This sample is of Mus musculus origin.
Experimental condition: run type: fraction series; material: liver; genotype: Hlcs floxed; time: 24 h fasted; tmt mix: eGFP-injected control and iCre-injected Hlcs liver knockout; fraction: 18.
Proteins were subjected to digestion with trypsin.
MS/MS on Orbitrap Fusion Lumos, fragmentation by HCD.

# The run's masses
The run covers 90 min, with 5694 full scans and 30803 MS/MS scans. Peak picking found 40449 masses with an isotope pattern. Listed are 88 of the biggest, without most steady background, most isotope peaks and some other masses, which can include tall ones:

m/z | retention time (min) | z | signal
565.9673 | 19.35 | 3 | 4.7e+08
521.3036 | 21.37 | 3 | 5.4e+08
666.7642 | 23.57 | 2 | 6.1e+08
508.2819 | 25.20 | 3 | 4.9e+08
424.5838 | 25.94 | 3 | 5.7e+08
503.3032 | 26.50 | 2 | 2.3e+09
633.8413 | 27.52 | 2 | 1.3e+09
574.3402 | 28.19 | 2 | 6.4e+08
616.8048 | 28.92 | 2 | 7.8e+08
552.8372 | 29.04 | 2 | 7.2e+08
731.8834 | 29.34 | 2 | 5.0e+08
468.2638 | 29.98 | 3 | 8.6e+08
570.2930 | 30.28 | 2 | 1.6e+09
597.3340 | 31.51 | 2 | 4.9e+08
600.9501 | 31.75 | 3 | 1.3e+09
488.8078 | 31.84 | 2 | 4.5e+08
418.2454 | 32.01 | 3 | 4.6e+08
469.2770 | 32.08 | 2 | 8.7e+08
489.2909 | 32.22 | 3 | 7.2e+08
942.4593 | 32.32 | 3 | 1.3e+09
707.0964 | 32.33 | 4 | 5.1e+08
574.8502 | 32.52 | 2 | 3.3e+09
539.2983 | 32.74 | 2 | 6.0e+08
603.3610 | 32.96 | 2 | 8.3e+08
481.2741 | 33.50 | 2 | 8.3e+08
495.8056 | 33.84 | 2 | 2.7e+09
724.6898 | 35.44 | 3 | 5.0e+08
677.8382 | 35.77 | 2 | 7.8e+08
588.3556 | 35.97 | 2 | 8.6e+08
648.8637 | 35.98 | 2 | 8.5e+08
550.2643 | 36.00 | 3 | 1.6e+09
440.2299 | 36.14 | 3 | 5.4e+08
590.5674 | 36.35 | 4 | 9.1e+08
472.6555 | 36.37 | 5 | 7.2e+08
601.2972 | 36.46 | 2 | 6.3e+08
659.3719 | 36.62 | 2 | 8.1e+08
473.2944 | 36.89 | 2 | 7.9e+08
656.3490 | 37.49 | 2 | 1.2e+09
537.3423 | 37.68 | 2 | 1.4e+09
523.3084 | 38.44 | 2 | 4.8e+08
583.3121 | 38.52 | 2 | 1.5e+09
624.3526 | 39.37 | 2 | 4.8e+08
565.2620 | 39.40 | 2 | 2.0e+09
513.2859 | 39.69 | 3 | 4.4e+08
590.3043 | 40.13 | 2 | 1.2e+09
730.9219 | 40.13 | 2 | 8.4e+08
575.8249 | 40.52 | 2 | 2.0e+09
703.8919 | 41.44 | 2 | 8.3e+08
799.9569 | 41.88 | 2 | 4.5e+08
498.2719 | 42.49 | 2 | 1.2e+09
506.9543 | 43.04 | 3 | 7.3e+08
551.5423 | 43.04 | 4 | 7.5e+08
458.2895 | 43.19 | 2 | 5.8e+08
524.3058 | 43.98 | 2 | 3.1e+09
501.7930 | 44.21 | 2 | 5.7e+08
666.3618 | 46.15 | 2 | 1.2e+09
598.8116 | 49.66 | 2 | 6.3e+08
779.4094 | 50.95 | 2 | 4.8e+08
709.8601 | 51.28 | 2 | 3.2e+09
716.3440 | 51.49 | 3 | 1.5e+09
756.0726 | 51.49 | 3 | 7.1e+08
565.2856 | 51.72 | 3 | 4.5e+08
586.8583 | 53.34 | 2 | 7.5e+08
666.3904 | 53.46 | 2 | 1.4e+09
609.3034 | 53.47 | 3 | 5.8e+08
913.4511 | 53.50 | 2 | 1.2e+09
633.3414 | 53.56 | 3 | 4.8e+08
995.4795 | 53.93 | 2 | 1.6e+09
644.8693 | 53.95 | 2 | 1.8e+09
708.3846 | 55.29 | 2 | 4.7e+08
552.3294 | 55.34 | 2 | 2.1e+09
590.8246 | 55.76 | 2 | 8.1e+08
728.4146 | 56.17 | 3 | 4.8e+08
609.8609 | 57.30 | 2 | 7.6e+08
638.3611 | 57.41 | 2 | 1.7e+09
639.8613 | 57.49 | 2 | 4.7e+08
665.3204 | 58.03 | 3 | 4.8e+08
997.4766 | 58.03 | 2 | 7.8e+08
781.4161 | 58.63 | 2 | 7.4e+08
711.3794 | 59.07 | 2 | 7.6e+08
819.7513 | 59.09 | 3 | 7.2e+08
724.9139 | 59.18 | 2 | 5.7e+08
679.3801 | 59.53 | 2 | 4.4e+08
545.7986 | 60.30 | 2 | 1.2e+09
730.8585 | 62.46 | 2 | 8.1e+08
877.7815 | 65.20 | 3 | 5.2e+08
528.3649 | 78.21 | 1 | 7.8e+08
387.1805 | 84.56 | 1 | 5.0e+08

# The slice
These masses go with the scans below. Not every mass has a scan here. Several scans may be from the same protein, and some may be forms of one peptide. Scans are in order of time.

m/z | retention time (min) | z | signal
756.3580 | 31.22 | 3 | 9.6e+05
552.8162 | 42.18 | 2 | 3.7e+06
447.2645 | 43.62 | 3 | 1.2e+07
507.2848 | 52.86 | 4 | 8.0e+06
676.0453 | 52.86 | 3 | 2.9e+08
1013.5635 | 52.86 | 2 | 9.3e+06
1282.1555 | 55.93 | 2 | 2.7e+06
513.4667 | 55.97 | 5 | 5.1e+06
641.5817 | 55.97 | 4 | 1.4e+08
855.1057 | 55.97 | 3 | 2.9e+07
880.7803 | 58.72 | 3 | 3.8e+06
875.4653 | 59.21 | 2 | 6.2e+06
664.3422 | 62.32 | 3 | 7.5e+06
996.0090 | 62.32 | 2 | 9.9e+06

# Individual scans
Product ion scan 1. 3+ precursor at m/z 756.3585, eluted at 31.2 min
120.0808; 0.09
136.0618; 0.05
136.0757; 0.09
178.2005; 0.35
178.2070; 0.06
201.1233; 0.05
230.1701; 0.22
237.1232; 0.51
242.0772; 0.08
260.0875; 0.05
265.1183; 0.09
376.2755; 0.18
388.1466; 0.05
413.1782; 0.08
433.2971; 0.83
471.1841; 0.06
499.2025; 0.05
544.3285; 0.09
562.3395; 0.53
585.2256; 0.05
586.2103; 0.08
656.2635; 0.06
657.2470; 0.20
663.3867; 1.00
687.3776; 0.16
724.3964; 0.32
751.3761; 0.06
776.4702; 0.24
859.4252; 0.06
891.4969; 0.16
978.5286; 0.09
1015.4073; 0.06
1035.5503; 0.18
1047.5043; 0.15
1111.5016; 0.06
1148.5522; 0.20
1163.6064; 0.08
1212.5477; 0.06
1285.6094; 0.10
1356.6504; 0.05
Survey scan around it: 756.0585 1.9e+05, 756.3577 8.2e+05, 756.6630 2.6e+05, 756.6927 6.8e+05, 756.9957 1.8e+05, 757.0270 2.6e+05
Fragment ions:
y1+ 376.2755
y2+ 433.2971
y3+ 562.3395
y4+ 663.3867
y5+ 776.4702
y6+ 891.4969
y7+ 978.5286
y8+ 1035.5503
y10+ 1163.6064
y3-H2O+ 544.3285
b5-H2O+ 471.1841
b6-H2O+ 585.2256
b6-NH3+ 586.2103
b7-H2O+ 656.2635
b7-NH3+ 657.2470
b12-H2O+ 1015.4073
internal GSD-H2O 242.0772
internal GSD 260.0875
internal SDNA 388.1466
tag ion 230.1701
Peptide matches:
* QTGSDNAGTGSGAGAGSDITEGK(tmt): 90%
Source protein: A-kinase anchoring protein 17A (Akap17a, A0AAA9WW07)

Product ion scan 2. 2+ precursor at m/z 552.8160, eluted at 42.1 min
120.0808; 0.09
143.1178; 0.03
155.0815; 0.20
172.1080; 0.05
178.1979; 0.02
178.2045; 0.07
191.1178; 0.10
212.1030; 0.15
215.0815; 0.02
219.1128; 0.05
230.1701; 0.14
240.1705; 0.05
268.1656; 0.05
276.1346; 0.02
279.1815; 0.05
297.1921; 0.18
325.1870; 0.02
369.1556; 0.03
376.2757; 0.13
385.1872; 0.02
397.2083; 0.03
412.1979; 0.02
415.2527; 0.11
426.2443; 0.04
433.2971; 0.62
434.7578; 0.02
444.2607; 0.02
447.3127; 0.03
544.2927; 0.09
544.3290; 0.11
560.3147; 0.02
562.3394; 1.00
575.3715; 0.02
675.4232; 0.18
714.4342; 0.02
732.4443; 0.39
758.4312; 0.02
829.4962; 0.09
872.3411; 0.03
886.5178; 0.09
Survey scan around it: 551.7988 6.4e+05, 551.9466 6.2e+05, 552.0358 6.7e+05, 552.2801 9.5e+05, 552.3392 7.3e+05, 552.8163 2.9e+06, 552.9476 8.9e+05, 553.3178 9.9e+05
Fragment ions:
y1+ 376.2757
y2+ 433.2971
y3+ 562.3394
y4+ 675.4232
y5+ 732.4443
y6+ 829.4962
y6++ 415.2527
y7+ 886.5178
b2+ 219.1128
b3+ 276.1346
y3-H2O+ 544.3290
y5-H2O+ 714.4342
y7-H2O++ 434.7578
b5-H2O+ 412.1979
a2+ 191.1178
internal GP 155.0815
internal GPG 212.1030
internal PGI 268.1656
internal GPGI 325.1870
internal PGIE 397.2083
imm F 120.0808
tag ion 230.1701
Peptide matches:
* AFGPGIEGK(tmt): 99%
Source protein: Filamin-B (Flnb, Q80X90)

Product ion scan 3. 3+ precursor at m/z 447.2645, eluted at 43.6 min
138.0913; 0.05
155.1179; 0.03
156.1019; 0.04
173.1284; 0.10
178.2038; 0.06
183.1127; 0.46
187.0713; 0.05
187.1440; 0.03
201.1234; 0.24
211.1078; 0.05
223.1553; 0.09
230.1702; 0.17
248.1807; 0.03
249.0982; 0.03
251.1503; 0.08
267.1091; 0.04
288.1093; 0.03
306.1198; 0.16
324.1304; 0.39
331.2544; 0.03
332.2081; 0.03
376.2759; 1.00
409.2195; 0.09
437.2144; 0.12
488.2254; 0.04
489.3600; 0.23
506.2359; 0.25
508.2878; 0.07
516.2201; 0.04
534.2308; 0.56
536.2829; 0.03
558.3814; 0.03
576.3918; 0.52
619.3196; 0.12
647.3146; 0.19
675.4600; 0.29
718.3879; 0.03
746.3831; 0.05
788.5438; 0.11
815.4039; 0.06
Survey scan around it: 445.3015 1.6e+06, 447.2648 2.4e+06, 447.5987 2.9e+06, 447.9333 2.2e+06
Fragment ions:
y1+ 376.2759
y2+ 489.3600
y3+ 576.3918
y4+ 675.4600
y5+ 788.5438
y3-H2O+ 558.3814
b2-H2O+ 211.1078
b5-H2O+ 534.2308
b6-H2O+ 647.3146
b7-H2O+ 746.3831
a2+ 201.1234
internal GE 187.0713
internal HL-CO 223.1553
internal EH-H2O 249.0982
internal HL 251.1503
internal EH 267.1091
internal GEH-H2O 306.1198
internal GEH 324.1304
internal GEHL 437.2144
tag ion 230.1702
Peptide matches:
* EVGEHLVSIK(tmt): 99%
Source protein: Filamin-B (Flnb, Q80X90)

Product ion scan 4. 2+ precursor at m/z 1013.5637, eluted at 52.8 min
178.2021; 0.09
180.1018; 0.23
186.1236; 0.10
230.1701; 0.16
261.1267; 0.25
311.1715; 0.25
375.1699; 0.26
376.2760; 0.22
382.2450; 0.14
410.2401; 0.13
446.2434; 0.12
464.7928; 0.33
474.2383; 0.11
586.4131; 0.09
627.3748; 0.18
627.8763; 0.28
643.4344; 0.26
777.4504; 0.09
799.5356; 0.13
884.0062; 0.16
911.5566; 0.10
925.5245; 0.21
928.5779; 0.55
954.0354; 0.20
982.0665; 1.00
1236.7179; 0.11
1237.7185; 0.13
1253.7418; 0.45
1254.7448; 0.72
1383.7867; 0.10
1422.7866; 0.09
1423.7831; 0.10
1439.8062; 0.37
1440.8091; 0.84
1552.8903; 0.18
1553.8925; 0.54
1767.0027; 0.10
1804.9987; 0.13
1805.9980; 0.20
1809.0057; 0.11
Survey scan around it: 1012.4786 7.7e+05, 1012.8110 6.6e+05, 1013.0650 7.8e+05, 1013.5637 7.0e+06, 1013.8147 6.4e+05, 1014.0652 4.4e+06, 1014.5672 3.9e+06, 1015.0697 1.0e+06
Fragment ions:
y1+ 376.2760
y3+ 586.4131
y4+ 643.4344
y5+ 799.5356
y6+ 928.5779
y9+ 1253.7418
y9++ 627.3748
y11+ 1439.8062
y12+ 1552.8903
b2+ 261.1267
b3+ 375.1699
b4+ 474.2383
y6-NH3+ 911.5566
y9-NH3+ 1236.7179
y11-NH3+ 1422.7866
b3-CH4SO+ 311.1715
b4-CH4SO+ 410.2401
a4+ 446.2434
tag ion 230.1701
y9++ 13C 627.8763
y9-NH3+ 13C 1237.7185
y11-NH3+ 13C 1423.7831
Peptide matches:
* IM(ox)NVIGEPIDERGPIK(tmt): 99%
Source protein: ATP synthase F(1) complex catalytic subunit beta, mitochondrial (Atp5f1b, P56480)

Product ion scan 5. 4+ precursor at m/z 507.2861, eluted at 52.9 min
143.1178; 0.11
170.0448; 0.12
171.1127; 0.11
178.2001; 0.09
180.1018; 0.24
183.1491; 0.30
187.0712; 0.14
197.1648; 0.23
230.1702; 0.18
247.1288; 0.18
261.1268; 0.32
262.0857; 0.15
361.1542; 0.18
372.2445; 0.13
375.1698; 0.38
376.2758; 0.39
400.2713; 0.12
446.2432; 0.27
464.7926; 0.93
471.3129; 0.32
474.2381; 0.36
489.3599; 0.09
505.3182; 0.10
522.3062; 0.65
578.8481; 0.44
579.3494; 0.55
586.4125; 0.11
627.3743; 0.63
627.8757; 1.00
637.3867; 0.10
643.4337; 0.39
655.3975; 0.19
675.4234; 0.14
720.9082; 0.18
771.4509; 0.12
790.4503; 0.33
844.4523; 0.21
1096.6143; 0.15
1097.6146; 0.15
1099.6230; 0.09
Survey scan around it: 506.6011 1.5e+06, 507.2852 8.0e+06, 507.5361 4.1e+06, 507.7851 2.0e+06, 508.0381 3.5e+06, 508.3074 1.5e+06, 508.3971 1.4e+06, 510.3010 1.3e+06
Same neutral mass as scan 4, at another charge and at about the same time. The peaks in common include scan 4's b2+, b3+, b4+, y1+, y3+, y4+ and y9++.
Fragment ions:
y1+ 376.2758
y2+ 489.3599
y3+ 586.4125
y4+ 643.4337
y5++ 400.2713
y6++ 464.7926
y7++ 522.3062
y8++ 578.8481
y9++ 627.3743
b2+ 261.1268
b3+ 375.1698
b4+ 474.2381
a4+ 446.2432
internal IG-CO 143.1178
internal IG 171.1127
internal GE 187.0712
internal M(ox)N 262.0857
internal M(ox)NV 361.1542
tag ion 230.1702
y8++ 13C 579.3494
Peptide matches:
* IM(ox)NVIGEPIDERGPIK(tmt): 99%
Source protein: ATP synthase F(1) complex catalytic subunit beta, mitochondrial (Atp5f1b, P56480)

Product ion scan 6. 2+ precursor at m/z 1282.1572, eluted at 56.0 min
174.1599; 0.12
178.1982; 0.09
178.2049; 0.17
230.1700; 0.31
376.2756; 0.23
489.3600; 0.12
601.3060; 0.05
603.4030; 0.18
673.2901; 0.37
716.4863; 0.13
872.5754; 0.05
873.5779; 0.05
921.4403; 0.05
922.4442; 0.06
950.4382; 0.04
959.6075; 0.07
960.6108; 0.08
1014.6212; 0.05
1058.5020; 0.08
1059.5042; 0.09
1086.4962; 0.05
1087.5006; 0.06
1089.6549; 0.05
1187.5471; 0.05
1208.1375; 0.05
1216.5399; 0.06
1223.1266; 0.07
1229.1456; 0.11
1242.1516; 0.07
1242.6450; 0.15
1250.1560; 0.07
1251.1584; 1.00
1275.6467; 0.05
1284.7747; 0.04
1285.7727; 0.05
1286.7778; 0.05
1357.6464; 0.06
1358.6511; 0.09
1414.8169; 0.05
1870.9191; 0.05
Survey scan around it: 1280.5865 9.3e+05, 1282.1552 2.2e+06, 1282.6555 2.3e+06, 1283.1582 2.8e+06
Fragment ions:
y1+ 376.2756
y2+ 489.3600
y3+ 603.4030
y4+ 716.4863
y6+ 872.5754
y7+ 959.6075
b6+ 673.2901
b9+ 1086.4962
y10-CH4SO+ 1284.7747
y19-NH3++ 1223.1266
a9+ 1058.5020
precursor-CH4SO++ 1250.1560
tag ion 230.1700
y6+ 13C 873.5779
y7+ 13C 960.6108
a9+ 13C 1059.5042
b9+ 13C 1087.5006
y10-CH4SO+ 13C 1285.7727
y10-CH4SO+ 13C2 1286.7778
Peptide matches:
* TREGNDLYHEM(ox)IESGVINLK(tmt): 90%
Source protein: ATP synthase F(1) complex catalytic subunit beta, mitochondrial (Atp5f1b, P56480)

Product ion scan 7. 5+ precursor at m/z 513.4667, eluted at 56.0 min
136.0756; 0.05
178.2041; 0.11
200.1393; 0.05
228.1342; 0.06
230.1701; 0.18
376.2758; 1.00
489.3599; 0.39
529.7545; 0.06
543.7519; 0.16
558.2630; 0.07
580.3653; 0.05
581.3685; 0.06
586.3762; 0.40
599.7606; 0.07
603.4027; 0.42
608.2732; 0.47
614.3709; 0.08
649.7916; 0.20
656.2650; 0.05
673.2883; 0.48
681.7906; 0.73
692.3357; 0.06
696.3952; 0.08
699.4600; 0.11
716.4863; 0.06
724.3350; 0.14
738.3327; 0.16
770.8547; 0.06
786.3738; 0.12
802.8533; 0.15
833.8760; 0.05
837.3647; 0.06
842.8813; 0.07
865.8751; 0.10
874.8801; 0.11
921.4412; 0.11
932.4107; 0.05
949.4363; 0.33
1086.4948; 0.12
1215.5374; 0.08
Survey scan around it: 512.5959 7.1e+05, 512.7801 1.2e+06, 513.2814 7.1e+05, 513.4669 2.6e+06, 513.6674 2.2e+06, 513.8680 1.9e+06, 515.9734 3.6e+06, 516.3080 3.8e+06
The same neutral mass as scan 6, in a different charge state and at about the same time. Shared peaks include that scan's b6+, b9+, y1+, y2+, y3+ and y4+.
Fragment ions:
y1+ 376.2758
y2+ 489.3599
y3+ 603.4027
y4+ 716.4863
b5+ 558.2630
b6+ 673.2883
b7+ 786.3738
b8+ 949.4363
b9+ 1086.4948
b9++ 543.7519
b10+ 1215.5374
b10++ 608.2732
b11++ 681.7906
b12++ 738.3327
b13++ 802.8533
b15++ 874.8801
y3-NH3+ 586.3762
y4-NH3+ 699.4600
b6-NH3+ 656.2650
b8-NH3+ 932.4107
b10-NH3++ 599.7606
b14-H2O++ 837.3647
b15-H2O++ 865.8751
a8+ 921.4412
internal IN-CO 200.1393
internal IN 228.1342
imm Y 136.0756
tag ion 230.1701
Peptide matches:
* TREGNDLYHEM(ox)IESGVINLK(tmt): 99%
Source protein: ATP synthase F(1) complex catalytic subunit beta, mitochondrial (Atp5f1b, P56480)

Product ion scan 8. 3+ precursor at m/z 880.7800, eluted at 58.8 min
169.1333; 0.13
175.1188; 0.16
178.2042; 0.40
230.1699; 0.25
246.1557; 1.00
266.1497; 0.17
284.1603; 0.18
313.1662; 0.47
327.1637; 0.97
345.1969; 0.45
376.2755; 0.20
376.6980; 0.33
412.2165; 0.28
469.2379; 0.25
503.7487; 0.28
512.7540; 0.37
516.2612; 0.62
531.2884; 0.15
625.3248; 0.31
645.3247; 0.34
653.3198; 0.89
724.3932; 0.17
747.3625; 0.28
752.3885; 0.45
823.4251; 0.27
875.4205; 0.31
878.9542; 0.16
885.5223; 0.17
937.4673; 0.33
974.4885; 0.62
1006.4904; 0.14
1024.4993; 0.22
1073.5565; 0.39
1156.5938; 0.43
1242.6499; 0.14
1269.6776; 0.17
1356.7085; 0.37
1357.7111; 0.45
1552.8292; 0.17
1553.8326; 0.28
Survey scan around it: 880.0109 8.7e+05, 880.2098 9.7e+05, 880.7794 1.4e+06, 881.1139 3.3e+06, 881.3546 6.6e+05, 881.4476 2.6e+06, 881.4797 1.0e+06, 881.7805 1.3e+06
Fragment ions:
y1+ 175.1188
y2+ 246.1557
y5+ 531.2884
y5++ 266.1497
y7+ 747.3625
y8+ 875.4205
y9+ 974.4885
y10+ 1073.5565
b1+ 345.1969
b3+ 516.2612
b4+ 653.3198
b4++ 327.1637
b5+ 752.3885
b5++ 376.6980
b6+ 823.4251
b6++ 412.2165
b7+ 937.4673
b7++ 469.2379
b8+ 1024.4993
b8++ 512.7540
y11-CH4SO+ 1156.5938
y12-CH4SO+ 1269.6776
y13-CH4SO+ 1356.7085
y15-CH4SO+ 1552.8292
b8-H2O+ 1006.4904
b8-H2O++ 503.7487
b11-H2O++ 645.3247
a4+ 625.3248
a5+ 724.3932
internal SPV 284.1603
tag ion 230.1699
y13-CH4SO+ 13C 1357.7111
y15-CH4SO+ 13C 1553.8326
Peptide matches:
* (tmt)-N(deam)GNHVANSPVSIM(ox)VVQSEIGDAR: 98%
Source protein: Filamin-B (Flnb, Q80X90)

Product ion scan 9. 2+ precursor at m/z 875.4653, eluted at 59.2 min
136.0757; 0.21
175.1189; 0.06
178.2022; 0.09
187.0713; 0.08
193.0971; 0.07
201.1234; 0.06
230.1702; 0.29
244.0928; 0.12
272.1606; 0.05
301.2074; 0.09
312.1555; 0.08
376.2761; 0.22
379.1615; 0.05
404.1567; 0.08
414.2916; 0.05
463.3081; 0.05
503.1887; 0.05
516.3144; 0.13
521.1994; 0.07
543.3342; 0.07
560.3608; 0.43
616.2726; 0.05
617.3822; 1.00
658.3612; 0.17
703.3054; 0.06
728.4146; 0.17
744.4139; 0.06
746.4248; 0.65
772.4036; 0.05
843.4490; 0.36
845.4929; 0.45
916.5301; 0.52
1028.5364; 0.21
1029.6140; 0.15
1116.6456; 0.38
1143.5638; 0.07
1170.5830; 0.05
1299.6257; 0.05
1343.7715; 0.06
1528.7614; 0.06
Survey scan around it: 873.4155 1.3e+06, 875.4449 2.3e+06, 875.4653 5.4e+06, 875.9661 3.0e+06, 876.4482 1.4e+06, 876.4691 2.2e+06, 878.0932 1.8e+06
Fragment ions:
y1+ 376.2761
y2+ 463.3081
y3+ 560.3608
y4+ 617.3822
y5+ 746.4248
y6+ 845.4929
y7+ 916.5301
y8+ 1029.6140
y9+ 1116.6456
y12+ 1343.7715
b2+ 187.0713
b3+ 244.0928
b6+ 521.1994
y3-NH3+ 543.3342
y5-H2O+ 728.4146
b6-H2O+ 503.1887
b7-H2O+ 616.2726
b8-H2O+ 703.3054
internal IS 201.1234
internal SLA 272.1606
imm Y 136.0757
tag ion 230.1702
Peptide matches:
* DAGYGGISLAVEGPSK(tmt): 99%
Source protein: Filamin-B (Flnb, Q80X90)

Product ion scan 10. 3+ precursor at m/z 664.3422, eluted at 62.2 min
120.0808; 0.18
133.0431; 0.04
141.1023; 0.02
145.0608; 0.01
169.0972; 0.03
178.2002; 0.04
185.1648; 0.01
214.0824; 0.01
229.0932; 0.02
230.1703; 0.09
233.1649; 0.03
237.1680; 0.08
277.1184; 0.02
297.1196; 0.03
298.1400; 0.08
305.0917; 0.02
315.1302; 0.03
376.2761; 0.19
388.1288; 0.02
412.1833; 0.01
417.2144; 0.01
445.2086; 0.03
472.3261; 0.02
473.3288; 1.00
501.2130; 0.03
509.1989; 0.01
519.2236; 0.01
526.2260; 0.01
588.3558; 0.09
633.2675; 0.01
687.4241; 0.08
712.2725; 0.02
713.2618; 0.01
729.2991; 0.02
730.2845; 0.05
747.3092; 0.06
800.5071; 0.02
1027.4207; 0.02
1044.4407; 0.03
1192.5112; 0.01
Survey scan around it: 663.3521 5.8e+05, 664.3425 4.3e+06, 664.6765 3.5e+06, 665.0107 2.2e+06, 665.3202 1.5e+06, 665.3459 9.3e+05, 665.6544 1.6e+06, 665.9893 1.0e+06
Fragment ions:
y1+ 376.2761
y2+ 473.3288
y2++ 237.1680
y3+ 588.3558
y4+ 687.4241
y5+ 800.5071
b2+ 145.0608
b3+ 305.0917
b5+ 519.2236
b6+ 633.2675
b7+ 747.3092
b10+ 1044.4407
b4-H2O+ 388.1288
b5-H2O+ 501.2130
b7-H2O+ 729.2991
b7-NH3+ 730.2845
b10-NH3+ 1027.4207
internal PA-CO 141.1023
internal PA 169.0972
internal NN 229.0932
internal EF 277.1184
internal PAE 298.1400
internal NPAE 412.1833
internal PAEF 445.2086
imm F 120.0808
imm C(cam) 133.0431
tag ion 230.1703
Peptide matches:
* SGC(cam)TINNPAEFIVDPK(tmt): 99%
Source protein: Filamin-B (Flnb, Q80X90)

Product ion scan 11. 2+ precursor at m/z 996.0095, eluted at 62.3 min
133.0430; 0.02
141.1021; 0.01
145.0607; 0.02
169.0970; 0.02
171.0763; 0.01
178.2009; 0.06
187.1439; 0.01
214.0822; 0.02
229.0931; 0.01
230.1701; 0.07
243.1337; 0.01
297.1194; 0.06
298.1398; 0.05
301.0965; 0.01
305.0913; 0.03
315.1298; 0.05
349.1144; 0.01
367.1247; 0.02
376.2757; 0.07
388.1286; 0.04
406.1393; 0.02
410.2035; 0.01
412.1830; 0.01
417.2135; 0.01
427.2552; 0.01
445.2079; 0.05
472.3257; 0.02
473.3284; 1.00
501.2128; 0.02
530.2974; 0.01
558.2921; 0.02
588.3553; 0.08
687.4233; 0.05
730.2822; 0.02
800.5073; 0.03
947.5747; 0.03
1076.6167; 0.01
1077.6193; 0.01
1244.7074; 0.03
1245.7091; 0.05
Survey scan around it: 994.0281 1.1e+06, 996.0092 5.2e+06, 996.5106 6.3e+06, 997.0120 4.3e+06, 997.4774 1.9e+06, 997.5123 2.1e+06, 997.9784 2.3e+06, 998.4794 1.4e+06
The same neutral mass as scan 10, in a different charge state and at about the same time. Recurring here: that scan's b2+, b3+, y1+, y2+, y3+, y4+ and y5+.
Fragment ions:
y1+ 376.2757
y2+ 473.3284
y3+ 588.3553
y4+ 687.4233
y5+ 800.5073
y6+ 947.5747
y7+ 1076.6167
y9+ 1244.7074
b2+ 145.0607
b3+ 305.0913
b4+ 406.1393
b4-H2O+ 388.1286
b5-H2O+ 501.2128
b7-NH3+ 730.2822
internal PA-CO 141.1021
internal PA 169.0970
internal NN 229.0931
internal PAE 298.1398
internal NPAE 412.1830
internal PAEF 445.2079
internal PAEFI 558.2921
imm C(cam) 133.0430
tag ion 230.1701
y7+ 13C 1077.6193
Peptide matches:
* SGC(cam)TINNPAEFIVDPK(tmt): 99%
Source protein: Filamin-B (Flnb, Q80X90)

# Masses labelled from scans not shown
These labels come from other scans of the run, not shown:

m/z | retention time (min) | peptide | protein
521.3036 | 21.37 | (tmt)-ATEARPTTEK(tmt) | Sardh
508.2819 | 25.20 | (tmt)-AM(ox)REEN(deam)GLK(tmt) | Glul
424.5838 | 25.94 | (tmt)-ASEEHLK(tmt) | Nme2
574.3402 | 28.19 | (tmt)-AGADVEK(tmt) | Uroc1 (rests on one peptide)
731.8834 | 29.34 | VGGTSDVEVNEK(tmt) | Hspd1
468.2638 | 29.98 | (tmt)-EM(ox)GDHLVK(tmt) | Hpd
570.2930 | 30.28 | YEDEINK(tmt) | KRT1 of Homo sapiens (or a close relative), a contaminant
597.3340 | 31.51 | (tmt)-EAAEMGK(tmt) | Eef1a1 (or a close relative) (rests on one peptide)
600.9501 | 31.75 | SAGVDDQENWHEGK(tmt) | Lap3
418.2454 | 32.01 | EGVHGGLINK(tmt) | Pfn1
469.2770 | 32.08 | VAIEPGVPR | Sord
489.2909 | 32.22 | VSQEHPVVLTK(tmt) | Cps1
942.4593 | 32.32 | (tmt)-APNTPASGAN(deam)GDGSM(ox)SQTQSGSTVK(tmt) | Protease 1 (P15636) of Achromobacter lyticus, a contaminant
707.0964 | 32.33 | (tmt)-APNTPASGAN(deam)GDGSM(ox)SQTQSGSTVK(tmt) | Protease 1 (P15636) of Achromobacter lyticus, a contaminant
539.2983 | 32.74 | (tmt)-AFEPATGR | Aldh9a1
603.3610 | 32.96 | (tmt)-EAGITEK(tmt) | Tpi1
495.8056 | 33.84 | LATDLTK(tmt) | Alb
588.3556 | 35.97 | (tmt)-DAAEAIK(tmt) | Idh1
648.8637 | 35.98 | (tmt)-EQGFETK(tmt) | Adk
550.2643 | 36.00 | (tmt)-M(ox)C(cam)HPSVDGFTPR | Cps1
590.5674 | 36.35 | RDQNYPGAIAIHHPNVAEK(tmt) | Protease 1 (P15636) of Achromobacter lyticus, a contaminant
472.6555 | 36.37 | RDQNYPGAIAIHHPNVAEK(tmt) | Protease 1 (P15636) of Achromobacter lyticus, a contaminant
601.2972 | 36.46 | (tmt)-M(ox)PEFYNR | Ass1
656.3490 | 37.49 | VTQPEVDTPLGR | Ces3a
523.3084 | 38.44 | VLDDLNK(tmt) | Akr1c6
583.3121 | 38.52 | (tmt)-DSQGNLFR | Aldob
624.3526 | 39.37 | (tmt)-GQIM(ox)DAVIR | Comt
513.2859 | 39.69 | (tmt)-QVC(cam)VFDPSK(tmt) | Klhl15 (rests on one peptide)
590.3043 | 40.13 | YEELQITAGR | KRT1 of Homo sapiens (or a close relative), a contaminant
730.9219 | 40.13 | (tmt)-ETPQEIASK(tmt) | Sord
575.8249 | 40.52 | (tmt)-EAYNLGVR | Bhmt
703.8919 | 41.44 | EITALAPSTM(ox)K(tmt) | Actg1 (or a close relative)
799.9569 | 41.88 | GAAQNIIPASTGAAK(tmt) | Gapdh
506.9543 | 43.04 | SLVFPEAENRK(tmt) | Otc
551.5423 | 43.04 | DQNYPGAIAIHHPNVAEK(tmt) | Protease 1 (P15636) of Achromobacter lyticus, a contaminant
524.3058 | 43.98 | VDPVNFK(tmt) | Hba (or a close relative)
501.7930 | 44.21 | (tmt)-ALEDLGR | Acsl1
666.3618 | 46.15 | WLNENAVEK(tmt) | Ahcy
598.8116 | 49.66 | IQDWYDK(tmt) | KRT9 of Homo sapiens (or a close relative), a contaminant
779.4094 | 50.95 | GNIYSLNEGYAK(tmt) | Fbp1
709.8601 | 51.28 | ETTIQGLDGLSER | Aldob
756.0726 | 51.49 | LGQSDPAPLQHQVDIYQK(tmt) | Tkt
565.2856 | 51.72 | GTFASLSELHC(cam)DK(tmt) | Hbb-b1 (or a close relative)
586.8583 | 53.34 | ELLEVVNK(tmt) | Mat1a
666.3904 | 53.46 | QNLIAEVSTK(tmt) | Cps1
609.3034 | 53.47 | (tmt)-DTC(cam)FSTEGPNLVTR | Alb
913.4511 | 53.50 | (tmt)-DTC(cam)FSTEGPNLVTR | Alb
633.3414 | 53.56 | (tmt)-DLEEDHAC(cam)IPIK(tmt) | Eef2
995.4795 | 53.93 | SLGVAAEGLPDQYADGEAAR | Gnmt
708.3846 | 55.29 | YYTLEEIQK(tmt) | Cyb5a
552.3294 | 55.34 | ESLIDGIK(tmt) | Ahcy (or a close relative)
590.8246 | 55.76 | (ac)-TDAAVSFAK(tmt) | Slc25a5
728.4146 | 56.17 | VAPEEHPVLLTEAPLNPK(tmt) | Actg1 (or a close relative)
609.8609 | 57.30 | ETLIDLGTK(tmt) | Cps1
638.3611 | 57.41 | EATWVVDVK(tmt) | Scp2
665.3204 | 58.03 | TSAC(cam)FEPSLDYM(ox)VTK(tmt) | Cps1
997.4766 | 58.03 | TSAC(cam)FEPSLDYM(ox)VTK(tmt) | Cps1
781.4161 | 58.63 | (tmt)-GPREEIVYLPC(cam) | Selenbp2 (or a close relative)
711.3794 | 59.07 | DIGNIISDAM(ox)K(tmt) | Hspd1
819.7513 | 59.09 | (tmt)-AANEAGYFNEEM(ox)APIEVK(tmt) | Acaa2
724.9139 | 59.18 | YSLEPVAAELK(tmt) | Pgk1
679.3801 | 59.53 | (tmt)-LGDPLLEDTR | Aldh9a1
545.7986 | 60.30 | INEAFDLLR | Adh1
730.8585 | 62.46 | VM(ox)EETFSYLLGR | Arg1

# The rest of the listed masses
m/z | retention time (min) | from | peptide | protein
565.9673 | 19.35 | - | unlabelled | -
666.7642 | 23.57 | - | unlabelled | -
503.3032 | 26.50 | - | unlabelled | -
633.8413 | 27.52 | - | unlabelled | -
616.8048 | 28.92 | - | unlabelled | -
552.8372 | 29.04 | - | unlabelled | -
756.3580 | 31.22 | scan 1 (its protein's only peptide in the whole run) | QTGSDNAGTGSGAGAGSDITEGK(tmt) | Akap17a (rests on one peptide)
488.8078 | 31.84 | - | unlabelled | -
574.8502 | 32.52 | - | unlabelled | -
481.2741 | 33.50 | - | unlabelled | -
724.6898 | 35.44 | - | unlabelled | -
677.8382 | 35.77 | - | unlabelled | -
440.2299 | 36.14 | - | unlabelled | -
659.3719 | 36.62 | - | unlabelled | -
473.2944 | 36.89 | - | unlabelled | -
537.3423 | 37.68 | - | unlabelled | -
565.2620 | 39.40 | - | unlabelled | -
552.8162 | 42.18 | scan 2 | AFGPGIEGK(tmt) | Flnb
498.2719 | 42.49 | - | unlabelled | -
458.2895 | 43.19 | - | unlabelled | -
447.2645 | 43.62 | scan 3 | EVGEHLVSIK(tmt) | Flnb
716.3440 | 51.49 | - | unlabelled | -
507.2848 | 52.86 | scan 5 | IM(ox)NVIGEPIDERGPIK(tmt) | Atp5f1b
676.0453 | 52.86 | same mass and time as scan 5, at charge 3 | IM(ox)NVIGEPIDERGPIK(tmt) | Atp5f1b
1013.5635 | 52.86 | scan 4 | IM(ox)NVIGEPIDERGPIK(tmt) | Atp5f1b
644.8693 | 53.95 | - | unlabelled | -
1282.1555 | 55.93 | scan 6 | TREGNDLYHEM(ox)IESGVINLK(tmt) | Atp5f1b
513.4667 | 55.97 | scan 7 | TREGNDLYHEM(ox)IESGVINLK(tmt) | Atp5f1b
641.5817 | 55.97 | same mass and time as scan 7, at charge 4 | TREGNDLYHEM(ox)IESGVINLK(tmt) | Atp5f1b
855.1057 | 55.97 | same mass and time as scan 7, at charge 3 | TREGNDLYHEM(ox)IESGVINLK(tmt) | Atp5f1b
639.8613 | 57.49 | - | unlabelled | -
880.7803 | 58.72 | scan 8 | (tmt)-N(deam)GNHVANSPVSIM(ox)VVQSEIGDAR | Flnb
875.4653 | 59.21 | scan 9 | DAGYGGISLAVEGPSK(tmt) | Flnb
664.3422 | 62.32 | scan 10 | SGC(cam)TINNPAEFIVDPK(tmt) | Flnb
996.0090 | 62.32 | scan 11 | SGC(cam)TINNPAEFIVDPK(tmt) | Flnb
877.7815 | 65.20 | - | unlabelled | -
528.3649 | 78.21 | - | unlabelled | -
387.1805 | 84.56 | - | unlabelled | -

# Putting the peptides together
- Scans 2, 3, 8, 9, 10 and 11: 5 peptides of Filamin-B (Flnb, Q80X90). These scans cover residues 658-673, 1233-1241, 1970-1979, 1981-2003 and 2029-2044 of its 2602 residues.
- Scans 4, 5, 6 and 7: 2 peptides of ATP synthase F(1) complex catalytic subunit beta, mitochondrial (Atp5f1b, P56480). These scans cover residues 144-159 and 240-259 of its 529 residues.